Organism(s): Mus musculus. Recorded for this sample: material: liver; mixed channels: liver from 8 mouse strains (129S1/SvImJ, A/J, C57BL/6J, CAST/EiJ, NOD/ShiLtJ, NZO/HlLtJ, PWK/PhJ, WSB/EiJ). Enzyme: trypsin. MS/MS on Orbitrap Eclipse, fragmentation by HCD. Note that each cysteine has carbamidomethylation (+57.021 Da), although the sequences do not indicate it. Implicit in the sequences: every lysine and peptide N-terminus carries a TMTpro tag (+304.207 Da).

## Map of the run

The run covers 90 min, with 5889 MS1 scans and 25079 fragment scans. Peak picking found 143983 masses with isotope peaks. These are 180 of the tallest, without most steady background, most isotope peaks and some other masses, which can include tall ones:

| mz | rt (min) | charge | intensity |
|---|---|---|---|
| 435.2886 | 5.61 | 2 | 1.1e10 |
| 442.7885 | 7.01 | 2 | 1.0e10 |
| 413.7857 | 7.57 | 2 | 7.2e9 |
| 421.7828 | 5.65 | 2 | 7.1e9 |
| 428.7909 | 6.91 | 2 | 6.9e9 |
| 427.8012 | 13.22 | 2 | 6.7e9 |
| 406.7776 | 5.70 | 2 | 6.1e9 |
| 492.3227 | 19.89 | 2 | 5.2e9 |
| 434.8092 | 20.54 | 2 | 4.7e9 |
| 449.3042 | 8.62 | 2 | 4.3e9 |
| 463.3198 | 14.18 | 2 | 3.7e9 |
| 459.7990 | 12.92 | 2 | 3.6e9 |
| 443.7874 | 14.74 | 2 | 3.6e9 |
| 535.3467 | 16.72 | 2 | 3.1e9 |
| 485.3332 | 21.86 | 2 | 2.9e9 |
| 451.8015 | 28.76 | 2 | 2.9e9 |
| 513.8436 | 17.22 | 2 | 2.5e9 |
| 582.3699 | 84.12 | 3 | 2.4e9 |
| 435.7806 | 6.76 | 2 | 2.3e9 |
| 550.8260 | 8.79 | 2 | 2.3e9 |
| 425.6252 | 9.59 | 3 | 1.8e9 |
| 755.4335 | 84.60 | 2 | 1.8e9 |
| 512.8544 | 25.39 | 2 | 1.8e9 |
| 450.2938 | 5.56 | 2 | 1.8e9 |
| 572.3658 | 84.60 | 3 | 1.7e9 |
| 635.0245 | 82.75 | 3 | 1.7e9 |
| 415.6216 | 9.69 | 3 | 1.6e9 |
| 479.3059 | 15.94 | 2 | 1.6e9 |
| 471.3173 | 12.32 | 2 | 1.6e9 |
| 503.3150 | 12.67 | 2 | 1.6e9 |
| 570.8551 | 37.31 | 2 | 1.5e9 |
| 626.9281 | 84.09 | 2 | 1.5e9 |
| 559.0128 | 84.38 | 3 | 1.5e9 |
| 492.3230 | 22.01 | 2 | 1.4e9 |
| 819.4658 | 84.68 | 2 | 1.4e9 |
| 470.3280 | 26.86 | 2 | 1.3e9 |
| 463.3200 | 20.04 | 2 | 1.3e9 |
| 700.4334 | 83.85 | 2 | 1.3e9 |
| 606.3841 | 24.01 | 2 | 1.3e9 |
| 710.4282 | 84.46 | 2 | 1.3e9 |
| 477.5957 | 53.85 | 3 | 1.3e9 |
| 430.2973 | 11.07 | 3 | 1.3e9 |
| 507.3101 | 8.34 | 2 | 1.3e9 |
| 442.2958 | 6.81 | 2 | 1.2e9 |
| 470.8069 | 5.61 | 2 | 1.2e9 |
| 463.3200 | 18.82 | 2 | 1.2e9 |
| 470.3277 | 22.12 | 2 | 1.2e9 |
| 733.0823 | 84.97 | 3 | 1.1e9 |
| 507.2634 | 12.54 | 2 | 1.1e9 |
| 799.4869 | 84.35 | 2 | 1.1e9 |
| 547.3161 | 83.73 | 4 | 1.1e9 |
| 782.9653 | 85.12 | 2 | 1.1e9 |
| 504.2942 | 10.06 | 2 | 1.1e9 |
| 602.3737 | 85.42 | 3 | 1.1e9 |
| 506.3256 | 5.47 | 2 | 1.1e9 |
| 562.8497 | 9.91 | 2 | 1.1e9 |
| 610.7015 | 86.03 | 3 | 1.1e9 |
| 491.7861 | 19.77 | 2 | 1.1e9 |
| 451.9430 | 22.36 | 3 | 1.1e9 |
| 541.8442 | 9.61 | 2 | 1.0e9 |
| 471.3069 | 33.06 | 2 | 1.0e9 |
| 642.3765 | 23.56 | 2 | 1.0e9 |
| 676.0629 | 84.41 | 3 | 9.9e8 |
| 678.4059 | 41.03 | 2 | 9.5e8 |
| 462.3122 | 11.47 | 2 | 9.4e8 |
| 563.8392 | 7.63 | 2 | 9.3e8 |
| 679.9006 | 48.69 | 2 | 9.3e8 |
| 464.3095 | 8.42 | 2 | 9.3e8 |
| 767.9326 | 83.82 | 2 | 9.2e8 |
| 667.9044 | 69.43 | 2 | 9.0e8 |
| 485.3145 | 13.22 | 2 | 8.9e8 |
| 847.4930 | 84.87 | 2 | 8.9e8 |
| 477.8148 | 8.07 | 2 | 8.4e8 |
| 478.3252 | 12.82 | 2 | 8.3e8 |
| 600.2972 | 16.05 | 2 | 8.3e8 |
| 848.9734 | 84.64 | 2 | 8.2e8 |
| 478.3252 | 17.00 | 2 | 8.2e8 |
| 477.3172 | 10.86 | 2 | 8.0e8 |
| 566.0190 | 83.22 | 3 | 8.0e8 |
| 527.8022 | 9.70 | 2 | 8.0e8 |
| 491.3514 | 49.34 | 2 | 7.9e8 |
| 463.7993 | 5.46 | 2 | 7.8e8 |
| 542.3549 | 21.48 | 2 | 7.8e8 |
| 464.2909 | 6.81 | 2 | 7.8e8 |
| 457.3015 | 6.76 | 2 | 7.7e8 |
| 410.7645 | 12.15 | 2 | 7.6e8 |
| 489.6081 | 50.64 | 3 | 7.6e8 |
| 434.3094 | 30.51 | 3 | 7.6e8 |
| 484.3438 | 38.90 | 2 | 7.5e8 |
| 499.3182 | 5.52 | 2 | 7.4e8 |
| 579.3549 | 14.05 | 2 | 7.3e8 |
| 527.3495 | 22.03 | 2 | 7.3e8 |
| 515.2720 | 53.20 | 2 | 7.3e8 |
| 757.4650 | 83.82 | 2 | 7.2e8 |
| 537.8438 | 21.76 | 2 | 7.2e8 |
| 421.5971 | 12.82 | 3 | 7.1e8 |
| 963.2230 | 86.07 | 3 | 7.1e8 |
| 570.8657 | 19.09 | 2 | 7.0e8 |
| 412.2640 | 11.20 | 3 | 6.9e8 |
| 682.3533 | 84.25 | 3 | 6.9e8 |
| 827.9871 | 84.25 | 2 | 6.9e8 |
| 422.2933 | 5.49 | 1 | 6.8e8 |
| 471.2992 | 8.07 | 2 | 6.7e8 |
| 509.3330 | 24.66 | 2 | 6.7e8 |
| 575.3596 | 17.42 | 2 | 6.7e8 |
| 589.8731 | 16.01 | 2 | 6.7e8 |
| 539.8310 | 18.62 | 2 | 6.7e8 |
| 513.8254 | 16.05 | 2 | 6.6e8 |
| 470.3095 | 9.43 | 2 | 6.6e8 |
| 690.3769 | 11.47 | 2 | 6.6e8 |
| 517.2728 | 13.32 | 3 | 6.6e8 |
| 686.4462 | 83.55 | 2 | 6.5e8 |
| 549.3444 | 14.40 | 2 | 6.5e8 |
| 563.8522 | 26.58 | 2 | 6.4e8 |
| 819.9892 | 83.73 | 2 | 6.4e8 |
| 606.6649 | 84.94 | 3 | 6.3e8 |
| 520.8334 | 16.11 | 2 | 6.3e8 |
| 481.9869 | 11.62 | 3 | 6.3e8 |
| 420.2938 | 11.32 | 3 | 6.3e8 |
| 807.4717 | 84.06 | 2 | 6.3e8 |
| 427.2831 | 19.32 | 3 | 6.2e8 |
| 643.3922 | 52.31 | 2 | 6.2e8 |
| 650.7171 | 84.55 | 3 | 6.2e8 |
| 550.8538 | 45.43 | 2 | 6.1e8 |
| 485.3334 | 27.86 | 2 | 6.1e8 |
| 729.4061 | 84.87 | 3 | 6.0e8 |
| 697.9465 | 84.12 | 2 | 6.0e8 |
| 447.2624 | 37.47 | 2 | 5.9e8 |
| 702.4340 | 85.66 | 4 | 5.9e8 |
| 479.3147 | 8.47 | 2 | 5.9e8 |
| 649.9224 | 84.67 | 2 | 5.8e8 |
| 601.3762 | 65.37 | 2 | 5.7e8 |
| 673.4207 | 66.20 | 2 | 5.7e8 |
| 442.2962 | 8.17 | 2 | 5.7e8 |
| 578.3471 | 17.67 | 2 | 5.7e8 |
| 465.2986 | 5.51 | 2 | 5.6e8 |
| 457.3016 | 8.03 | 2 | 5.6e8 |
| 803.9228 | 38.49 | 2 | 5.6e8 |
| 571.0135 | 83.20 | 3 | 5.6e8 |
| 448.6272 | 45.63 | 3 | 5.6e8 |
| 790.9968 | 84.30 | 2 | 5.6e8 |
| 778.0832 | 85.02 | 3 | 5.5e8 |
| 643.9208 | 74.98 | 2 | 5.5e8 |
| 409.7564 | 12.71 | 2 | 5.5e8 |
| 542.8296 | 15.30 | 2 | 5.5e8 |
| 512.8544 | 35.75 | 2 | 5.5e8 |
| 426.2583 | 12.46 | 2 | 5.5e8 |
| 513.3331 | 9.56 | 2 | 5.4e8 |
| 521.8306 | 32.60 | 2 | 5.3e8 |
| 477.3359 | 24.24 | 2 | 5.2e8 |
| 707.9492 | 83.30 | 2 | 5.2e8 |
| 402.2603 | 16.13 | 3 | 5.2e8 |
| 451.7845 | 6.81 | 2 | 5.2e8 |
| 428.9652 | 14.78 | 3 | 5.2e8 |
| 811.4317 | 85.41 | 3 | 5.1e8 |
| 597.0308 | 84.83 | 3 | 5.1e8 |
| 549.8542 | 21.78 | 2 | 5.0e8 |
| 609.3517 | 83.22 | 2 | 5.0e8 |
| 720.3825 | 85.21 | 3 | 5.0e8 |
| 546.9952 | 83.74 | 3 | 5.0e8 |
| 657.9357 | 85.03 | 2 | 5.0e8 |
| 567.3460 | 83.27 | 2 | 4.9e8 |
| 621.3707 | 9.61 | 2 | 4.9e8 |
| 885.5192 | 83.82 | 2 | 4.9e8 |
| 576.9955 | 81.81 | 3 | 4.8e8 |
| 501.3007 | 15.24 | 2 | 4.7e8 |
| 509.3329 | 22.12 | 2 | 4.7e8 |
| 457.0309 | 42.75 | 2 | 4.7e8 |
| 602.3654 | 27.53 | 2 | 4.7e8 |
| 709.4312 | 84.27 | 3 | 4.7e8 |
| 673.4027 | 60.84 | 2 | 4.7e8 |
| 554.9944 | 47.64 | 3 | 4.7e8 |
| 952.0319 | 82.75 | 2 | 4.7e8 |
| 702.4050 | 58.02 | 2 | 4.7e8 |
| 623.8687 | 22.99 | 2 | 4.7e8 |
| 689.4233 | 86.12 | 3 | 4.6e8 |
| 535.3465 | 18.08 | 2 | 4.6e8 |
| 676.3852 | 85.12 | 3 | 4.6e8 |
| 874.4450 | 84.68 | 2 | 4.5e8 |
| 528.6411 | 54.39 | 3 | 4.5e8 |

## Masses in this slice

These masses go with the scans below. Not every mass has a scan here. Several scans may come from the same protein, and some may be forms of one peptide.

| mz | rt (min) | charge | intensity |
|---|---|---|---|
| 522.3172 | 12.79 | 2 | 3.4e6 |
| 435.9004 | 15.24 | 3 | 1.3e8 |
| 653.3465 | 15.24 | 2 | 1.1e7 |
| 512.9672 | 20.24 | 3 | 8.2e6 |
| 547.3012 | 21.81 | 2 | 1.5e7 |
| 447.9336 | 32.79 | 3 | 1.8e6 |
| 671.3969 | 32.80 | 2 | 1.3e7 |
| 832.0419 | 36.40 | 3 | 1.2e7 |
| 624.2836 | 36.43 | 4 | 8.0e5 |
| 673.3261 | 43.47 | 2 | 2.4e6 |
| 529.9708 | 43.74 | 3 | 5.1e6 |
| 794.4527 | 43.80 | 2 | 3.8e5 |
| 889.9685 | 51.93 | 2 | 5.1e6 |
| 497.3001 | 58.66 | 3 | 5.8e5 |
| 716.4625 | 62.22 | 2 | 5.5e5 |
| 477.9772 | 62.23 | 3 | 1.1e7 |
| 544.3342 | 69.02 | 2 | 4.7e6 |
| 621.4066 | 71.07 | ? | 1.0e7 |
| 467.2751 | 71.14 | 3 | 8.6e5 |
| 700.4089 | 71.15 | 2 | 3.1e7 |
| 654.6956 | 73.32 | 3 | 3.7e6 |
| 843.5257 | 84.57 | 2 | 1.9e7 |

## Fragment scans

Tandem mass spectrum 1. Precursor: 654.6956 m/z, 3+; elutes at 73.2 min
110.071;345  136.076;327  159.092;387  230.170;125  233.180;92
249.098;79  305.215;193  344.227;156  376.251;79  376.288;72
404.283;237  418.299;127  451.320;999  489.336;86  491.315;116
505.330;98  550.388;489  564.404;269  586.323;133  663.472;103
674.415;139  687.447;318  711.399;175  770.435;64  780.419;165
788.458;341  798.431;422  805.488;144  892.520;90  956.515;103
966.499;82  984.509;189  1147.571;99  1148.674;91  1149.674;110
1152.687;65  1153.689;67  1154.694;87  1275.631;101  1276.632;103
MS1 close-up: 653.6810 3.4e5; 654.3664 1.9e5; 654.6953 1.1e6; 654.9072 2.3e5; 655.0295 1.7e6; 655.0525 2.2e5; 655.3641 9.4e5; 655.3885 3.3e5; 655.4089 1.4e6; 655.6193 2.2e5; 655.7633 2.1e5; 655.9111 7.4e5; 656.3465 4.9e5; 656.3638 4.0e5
Ion assignments: 451.320 [y1] | 550.388 [y2] | 798.431 [b5] | 159.092 [imm(W)] | 110.071 [imm(H)] | 136.076 [imm(Y)] | 687.447 [y3] | 404.283 [b1] | 305.215 [cleaved tag] | 984.509 [b6] | 711.399 [b4] | 780.419 [b5-H2O] | 344.227 [y3(2+)] | 491.315 [b2] | 1276.632 [b8 iso1] | 956.515 [a6] | 1275.631 [b8] | 1147.571 [b7] | 966.499 [b6-H2O] | 376.288 [a1] | 770.435 [a5]
Match: VSYGSWYQHVK
Confidence in the match: 99%

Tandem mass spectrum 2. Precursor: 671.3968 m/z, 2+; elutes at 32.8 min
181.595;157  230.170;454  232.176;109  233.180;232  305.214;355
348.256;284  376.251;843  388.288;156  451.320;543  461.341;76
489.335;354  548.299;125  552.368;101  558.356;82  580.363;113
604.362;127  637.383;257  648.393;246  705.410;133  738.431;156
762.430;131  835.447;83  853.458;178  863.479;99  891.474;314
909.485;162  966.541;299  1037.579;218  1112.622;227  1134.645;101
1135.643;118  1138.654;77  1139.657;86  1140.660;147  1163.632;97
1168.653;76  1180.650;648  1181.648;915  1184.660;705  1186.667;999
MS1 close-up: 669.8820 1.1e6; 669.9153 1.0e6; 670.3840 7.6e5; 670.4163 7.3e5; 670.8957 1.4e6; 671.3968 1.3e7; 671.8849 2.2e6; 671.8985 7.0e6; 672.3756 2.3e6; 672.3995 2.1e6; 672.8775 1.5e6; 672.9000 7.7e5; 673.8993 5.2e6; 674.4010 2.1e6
Ion assignments: 376.251 [b1] | 451.320 [y1] | 305.214 [cleaved tag] | 489.335 [b2] | 891.474 [b6] | 966.541 [y6] | 348.256 [a1] | 637.383 [y3] | 853.458 [y5] | 738.431 [y4] | 705.410 [b4] | 762.430 [b5] | 604.362 [b3] | 580.363 [y2] | 863.479 [a6] | 835.447 [y5-H2O] | 461.341 [a2]
Match: ALS(+27.99)TGEK
Confidence in the match: 90%

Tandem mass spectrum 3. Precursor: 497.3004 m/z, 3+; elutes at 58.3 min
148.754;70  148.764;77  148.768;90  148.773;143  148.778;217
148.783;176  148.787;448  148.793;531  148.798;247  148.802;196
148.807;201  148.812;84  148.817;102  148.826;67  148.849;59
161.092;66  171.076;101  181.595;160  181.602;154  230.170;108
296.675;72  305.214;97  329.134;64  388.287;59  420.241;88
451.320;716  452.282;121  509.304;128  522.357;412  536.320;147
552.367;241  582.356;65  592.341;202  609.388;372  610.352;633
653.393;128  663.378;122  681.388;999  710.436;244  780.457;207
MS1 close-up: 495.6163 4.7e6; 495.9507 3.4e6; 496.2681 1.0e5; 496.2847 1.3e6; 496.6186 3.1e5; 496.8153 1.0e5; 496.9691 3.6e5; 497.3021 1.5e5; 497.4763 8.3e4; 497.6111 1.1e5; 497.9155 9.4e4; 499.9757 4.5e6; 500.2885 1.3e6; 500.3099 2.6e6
Ion assignments: 681.388 [b4] | 451.320 [y1] | 610.352 [b3] | 522.357 [y2] | 609.388 [y3] | 710.436 [y4] | 780.457 [b5] | 592.341 [b3-H2O] | 509.304 [b2] | 653.393 [a4] | 663.378 [b4-H2O] | 452.282 [b1] | 305.214 [cleaved tag] | 582.356 [a3]
Match: FGTAVTSAK
Confidence in the match: 99%

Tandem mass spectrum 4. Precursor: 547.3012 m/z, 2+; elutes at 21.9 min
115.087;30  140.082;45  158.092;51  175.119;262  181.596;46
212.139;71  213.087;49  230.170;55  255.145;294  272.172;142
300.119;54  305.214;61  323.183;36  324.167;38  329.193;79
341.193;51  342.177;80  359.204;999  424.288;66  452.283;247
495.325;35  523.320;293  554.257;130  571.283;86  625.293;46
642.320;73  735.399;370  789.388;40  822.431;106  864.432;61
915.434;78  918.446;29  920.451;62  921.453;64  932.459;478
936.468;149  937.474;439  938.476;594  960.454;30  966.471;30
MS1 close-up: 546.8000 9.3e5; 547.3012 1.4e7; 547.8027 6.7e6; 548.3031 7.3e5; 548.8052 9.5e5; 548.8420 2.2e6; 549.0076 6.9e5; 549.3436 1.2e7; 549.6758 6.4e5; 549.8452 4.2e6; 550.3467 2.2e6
Ion assignments: 359.204 [y3] | 735.399 [b4] | 255.145 [y2-NH3] | 523.320 [b2] | 175.119 [y1] | 452.283 [b1] | 272.172 [y2] | 554.257 [y5-NH3] | 822.431 [b5] | 571.283 [y5] | 342.177 [y3-NH3] | 642.320 [y6] | 424.288 [a1] | 305.214 [cleaved tag] | 300.119 [internal PDS] | 341.193 [y3-H2O] | 158.092 [y1-NH3] | 213.087 [internal PD] | 625.293 [y6-NH3] | 495.325 [a2]
Match: FAPDSPR
Confidence in the match: 99%

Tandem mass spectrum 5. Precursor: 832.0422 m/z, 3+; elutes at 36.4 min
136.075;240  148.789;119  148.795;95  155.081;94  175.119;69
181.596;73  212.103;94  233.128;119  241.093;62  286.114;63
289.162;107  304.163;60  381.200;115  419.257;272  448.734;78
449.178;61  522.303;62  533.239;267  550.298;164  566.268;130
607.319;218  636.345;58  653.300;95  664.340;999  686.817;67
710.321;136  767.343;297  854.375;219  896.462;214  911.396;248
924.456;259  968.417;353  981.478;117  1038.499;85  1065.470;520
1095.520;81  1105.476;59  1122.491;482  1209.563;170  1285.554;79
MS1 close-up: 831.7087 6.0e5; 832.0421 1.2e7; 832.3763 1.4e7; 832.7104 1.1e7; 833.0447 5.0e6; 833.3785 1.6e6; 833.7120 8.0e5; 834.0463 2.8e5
Ion assignments: 664.340 [b4] | 1065.470 [y13] | 1122.491 [y14] | 968.417 [y12] | 767.343 [y9] | 419.257 [b1] | 533.239 [y13(2+)] | 924.456 [b6] | 911.396 [y11] | 136.075 [imm(Y)] | 854.375 [y10] | 607.319 [b3] | 896.462 [a6] | 1209.563 [b10] | 550.298 [b2] | 710.321 [y8] | 566.268 [y6] | 981.478 [b7] | 289.162 [y3] | 653.300 [y7] | 212.103 [internal GGP] | 155.081 [internal GP] | 1038.499 [b8] | 1095.520 [b9] | 1285.554 [y15] | 175.119 [y1] | 286.114 [internal GGGN] | 522.303 [a2] | 636.345 [a4]
Match: NMGGPYGGGNYGPGGSGGSGGYGGR
Confidence in the match: 99%

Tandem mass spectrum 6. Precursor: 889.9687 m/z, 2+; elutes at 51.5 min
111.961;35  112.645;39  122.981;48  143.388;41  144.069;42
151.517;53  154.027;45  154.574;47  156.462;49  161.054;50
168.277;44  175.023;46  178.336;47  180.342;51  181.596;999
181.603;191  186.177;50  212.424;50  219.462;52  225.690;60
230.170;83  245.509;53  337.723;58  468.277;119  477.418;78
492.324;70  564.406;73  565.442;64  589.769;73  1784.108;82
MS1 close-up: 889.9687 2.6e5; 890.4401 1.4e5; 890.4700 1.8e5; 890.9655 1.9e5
Ion assignments: no assignments
Match: unassigned

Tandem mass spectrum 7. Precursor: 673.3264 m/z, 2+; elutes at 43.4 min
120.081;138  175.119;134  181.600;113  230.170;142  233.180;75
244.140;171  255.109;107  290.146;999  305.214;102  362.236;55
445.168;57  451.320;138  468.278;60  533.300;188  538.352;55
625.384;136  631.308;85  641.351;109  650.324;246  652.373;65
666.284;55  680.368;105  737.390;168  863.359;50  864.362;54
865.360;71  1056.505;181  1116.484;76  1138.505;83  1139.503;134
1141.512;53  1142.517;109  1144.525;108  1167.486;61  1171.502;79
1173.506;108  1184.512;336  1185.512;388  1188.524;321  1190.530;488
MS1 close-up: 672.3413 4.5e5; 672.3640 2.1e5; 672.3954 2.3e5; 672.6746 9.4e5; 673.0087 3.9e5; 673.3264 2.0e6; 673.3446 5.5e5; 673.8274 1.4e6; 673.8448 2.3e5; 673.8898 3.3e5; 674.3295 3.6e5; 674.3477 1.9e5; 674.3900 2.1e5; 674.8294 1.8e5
Ion assignments: 290.146 [y2] | 533.300 [b3] | 1056.505 [b8] | 737.390 [b5] | 120.081 [imm(F)] | 175.119 [y1] | 680.368 [b4] | 305.214 [cleaved tag] | 652.373 [a4] | 445.168 [y4-NH3] | 362.236 [b1] | 666.284 [y6]
Match: GGNFGFGDS(+27.99)R
Confidence in the match: 90%

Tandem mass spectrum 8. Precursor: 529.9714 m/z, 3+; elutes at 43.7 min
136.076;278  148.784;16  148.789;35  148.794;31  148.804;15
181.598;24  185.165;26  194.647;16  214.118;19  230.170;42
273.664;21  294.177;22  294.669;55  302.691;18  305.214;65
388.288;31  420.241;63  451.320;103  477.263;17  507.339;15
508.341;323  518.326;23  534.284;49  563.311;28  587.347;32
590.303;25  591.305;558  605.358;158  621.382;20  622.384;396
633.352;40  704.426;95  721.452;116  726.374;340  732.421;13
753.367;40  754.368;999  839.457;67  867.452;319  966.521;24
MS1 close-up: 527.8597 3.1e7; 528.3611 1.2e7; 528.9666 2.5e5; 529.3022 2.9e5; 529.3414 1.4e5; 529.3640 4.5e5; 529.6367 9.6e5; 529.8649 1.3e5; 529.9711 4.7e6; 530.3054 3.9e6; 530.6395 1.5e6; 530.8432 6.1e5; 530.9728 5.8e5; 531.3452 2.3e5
Ion assignments: 754.368 [b5] | 591.305 [b4] | 622.384 [y3] | 726.374 [a5] | 508.341 [y2] | 867.452 [b6] | 136.076 [imm(Y)] | 605.358 [y3-NH3] | 721.452 [y4] | 451.320 [y1] | 704.426 [y4-NH3] | 839.457 [a6] | 305.214 [cleaved tag] | 420.241 [b1] | 534.284 [b3] | 563.311 [a4] | 966.521 [b7] | 214.118 [internal VN] | 477.263 [b2]
Match: DGGGYIVNGK
Confidence in the match: 99%

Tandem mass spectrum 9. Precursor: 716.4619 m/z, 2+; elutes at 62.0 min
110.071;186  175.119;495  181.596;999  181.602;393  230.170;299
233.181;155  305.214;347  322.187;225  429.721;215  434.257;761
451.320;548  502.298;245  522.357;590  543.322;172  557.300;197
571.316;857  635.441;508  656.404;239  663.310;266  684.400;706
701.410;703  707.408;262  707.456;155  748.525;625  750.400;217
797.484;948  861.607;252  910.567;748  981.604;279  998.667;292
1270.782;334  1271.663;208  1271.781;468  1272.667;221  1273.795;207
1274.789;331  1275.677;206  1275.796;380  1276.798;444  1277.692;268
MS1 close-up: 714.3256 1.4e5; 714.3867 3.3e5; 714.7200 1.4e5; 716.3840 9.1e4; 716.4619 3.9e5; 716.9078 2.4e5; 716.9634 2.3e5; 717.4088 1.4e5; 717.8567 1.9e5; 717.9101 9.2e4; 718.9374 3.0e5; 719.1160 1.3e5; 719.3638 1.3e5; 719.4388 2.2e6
Ion assignments: 797.484 [b4] | 571.316 [b2] | 434.257 [b1] | 910.567 [b5] | 684.400 [b3] | 748.525 [y4] | 522.357 [y2] | 451.320 [y1] | 635.441 [y3] | 305.214 [cleaved tag] | 998.667 [y6] | 981.604 [b6] | 861.607 [y5] | 656.404 [a3] | 110.071 [imm(H)] | 543.322 [a2] | 707.456 [precursor-H2O(2+)]
Match: EHLLLAK
Confidence in the match: 99%

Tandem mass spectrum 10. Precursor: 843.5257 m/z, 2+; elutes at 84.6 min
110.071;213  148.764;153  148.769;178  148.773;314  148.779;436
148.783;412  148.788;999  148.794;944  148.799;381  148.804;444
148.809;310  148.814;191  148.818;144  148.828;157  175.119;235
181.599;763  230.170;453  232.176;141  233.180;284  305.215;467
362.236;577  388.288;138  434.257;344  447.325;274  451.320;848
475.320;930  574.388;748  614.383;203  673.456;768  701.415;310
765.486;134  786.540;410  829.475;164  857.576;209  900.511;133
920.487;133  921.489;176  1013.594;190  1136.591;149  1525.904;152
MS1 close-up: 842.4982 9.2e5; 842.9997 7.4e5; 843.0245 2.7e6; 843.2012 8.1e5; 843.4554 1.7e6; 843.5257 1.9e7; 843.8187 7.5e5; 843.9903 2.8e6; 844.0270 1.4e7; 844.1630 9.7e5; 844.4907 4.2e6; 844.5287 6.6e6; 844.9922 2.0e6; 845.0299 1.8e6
Ion assignments: 475.320 [b2] | 451.320 [y1] | 673.456 [b4] | 574.388 [b3] | 362.236 [b1] | 305.215 [cleaved tag] | 786.540 [b5] | 701.415 [y3] | 447.325 [a2] | 857.576 [b6] | 614.383 [y2] | 1013.594 [y6] | 829.475 [y4] | 900.511 [y5]
Match: GIVVLAQSYK
Confidence in the match: 99%

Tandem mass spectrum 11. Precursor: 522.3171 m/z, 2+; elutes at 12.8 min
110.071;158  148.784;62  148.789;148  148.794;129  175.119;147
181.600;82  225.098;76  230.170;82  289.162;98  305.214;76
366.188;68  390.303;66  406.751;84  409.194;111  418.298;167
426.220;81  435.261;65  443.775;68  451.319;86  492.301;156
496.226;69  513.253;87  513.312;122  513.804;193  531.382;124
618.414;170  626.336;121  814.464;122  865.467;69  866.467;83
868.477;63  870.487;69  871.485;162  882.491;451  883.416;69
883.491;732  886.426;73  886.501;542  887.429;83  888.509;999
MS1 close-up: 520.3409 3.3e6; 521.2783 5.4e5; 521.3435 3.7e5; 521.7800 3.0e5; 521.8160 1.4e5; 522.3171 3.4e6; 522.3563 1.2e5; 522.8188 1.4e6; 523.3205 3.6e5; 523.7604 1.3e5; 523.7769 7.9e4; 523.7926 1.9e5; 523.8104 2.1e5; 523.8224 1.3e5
Ion assignments: 513.804 [precursor-NH3(2+)] | 618.414 [b3] | 418.298 [b1] | 110.071 [imm(H)] | 175.119 [y1] | 531.382 [b2] | 513.312 [precursor-H2O(2+)] | 626.336 [y6] | 409.194 [y4-NH3] | 289.162 [y3] | 513.253 [y5] | 406.751 [b5(2+)] | 426.220 [y4] | 305.214 [cleaved tag] | 496.226 [y5-NH3] | 390.303 [a1] | 435.261 [b6(2+)]
Match: LLSHGGR
Confidence in the match: 99%

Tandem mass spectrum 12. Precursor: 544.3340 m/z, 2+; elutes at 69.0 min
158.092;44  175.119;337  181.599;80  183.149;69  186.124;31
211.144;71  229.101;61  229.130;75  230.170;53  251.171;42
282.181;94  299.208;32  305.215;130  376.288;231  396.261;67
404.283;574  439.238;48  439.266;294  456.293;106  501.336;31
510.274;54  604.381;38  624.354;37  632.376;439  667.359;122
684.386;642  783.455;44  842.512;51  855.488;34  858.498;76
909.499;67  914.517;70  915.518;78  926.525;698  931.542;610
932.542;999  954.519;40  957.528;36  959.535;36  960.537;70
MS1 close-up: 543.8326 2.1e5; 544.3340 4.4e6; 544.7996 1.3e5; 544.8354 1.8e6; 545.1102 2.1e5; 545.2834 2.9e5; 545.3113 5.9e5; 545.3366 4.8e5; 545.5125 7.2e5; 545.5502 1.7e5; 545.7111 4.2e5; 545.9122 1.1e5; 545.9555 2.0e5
Ion assignments: 684.386 [y6] | 404.283 [b1] | 632.376 [b3] | 175.119 [y1] | 439.266 [y4-NH3] | 376.288 [a1] | 305.215 [cleaved tag] | 667.359 [y6-NH3] | 456.293 [y4] | 282.181 [internal PLA] | 229.130 [y2-NH3] | 211.144 [internal PL] | 183.149 [internal PL-CO] | 229.101 [internal PM] | 510.274 [internal PMPLA] | 842.512 [b5] | 439.238 [internal PMPL] | 158.092 [y1-NH3] | 604.381 [a3] | 501.336 [b2]
Match: VPMPLAR
Confidence in the match: 99%

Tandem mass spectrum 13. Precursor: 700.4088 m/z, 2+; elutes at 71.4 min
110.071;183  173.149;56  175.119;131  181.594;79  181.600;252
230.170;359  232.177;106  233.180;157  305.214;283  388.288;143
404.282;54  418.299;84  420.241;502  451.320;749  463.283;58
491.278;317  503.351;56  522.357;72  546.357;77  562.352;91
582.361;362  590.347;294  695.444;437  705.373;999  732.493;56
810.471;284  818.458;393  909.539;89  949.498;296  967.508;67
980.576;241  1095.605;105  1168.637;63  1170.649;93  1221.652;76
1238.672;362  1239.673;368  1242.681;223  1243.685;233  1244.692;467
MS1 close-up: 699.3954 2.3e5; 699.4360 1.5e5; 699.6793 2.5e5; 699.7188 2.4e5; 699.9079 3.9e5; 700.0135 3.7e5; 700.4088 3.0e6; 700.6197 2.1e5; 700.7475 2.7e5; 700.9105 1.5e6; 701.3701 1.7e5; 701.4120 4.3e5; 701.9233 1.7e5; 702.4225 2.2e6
Ion assignments: 705.373 [b4] | 451.320 [y1] | 420.241 [b1] | 695.444 [y3] | 818.458 [b5] | 582.361 [y2] | 491.278 [b2] | 949.498 [b6] | 590.347 [b3] | 810.471 [y4] | 305.214 [cleaved tag] | 980.576 [y6] | 562.352 [a3] | 909.539 [y5] | 463.283 [a2]
Match: DAVDLMK
Confidence in the match: 99%

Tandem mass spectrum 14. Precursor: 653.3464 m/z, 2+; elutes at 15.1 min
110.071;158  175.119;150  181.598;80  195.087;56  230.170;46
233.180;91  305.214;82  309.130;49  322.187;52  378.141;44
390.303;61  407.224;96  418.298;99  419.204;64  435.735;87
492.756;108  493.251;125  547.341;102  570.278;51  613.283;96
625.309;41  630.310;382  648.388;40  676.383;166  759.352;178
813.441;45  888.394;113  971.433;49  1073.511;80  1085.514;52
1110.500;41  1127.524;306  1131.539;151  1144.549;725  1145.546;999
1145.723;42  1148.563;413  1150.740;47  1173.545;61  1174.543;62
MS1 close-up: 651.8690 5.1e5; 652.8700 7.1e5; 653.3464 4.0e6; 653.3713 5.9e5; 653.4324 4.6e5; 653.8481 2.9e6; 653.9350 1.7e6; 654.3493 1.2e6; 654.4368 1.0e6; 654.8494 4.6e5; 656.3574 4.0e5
Ion assignments: 630.310 [y5] | 759.352 [y6] | 676.383 [b3] | 110.071 [imm(H)] | 175.119 [y1] | 493.251 [y4] | 888.394 [y7] | 492.756 [b6(2+)] | 547.341 [b2] | 418.298 [b1] | 407.224 [b4(2+)] | 613.283 [y5-NH3] | 435.735 [b5(2+)] | 305.214 [cleaved tag] | 419.204 [y3-NH3] | 390.303 [a1] | 322.187 [y2] | 309.130 [internal HGN] | 813.441 [b4] | 648.388 [a3]
Match: IEEHGNFR
Confidence in the match: 99%

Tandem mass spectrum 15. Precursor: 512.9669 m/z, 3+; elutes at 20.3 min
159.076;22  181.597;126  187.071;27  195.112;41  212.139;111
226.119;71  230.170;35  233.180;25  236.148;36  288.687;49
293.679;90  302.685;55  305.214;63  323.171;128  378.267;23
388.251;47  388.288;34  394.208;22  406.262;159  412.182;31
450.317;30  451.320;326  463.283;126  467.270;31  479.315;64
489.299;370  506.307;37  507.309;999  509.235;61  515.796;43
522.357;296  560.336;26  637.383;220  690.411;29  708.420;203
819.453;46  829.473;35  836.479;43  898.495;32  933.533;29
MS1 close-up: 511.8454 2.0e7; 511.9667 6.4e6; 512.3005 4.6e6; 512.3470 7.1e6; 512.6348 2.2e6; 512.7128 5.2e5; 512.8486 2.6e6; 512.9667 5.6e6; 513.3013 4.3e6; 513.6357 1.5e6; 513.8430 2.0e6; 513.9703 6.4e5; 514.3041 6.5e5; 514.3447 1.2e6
Ion assignments: 507.309 [b2] | 489.299 [b2-H2O] | 451.320 [y1] | 522.357 [y2] | 637.383 [y3] | 708.420 [y4] | 406.262 [b1] | 323.171 [internal PPQ] | 226.119 [internal PQ] | 479.315 [a2] | 305.214 [cleaved tag] | 509.235 [internal PPQAD] | 819.453 [y5-NH3] | 515.796 [y7(2+)] | 836.479 [y5] | 195.112 [internal PP] | 829.473 [b5] | 467.270 [y6(2+)] | 412.182 [internal PQAD] | 690.411 [y4-H2O] | 933.533 [y6] | 187.071 [internal AD] | 378.267 [a1] | 394.208 [internal PPQA] | 159.076 [internal AD-CO]
Match: TTPPQADAK
Confidence in the match: 99%

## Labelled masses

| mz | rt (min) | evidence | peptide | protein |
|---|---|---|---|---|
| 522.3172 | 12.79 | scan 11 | LLSHGGR | Cryz |
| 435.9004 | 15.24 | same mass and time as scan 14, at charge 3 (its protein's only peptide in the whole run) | IEEHGNFR | Mup17 (rests on one peptide) |
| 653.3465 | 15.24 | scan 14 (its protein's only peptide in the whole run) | IEEHGNFR | Mup17 (rests on one peptide) |
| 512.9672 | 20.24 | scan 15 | TTPPQADAK | Acad11 |
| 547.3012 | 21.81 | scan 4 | FAPDSPR | Cyp4a10 |
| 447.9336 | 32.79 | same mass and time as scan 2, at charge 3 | ALS(+27.99)TGEK | Ppia |
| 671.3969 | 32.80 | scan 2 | ALS(+27.99)TGEK | Ppia |
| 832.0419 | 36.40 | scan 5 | NMGGPYGGGNYGPGGSGGSGGYGGR | Hnrnpa2b1 |
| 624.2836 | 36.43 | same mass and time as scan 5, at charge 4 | NMGGPYGGGNYGPGGSGGSGGYGGR | Hnrnpa2b1 |
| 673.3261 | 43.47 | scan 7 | GGNFGFGDS(+27.99)R | Hnrnpa2b1 |
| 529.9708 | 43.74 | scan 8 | DGGGYIVNGK | Acad11 |
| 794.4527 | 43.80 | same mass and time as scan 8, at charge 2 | DGGGYIVNGK | Acad11 |
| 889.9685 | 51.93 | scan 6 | unassigned | - |
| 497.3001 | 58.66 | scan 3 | FGTAVTSAK | Bphl |
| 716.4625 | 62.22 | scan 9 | EHLLLAK | Tufm |
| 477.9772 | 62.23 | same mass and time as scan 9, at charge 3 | EHLLLAK | Tufm |
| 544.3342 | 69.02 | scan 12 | VPMPLAR | Cyp4a10 |
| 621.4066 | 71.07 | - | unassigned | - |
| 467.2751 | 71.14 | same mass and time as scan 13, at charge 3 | DAVDLMK | Bphl |
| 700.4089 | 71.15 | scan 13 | DAVDLMK | Bphl |
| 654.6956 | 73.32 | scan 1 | VSYGSWYQHVK | Sulfotransferase (Q9R1S5) |
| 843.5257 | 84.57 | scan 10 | GIVVLAQSYK | Akr1c19 |

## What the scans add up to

- Scans 3 and 13: 2 peptides of Serine hydrolase BPHL (Bphl, Q8R164). These scans cover residues 35-43 and 120-126 of its 291 residues.
- Scans 4 and 12: 2 peptides of Cytochrome P450 4A10 (Cyp4a10, O88833). These scans cover residues 435-441 and 486-492 of its 509 residues.
- Scans 5 and 7: 2 peptides of Heterogeneous nuclear ribonucleoproteins A2/B1 (Hnrnpa2b1, O88569). These scans cover residues 204-213 and 326-350 of its 353 residues.
- Scans 8 and 15: 2 peptides of Acyl-CoA dehydrogenase family member 11 (Acad11, Q80XL6). These scans cover residues 360-368 and 525-534 of its 779 residues.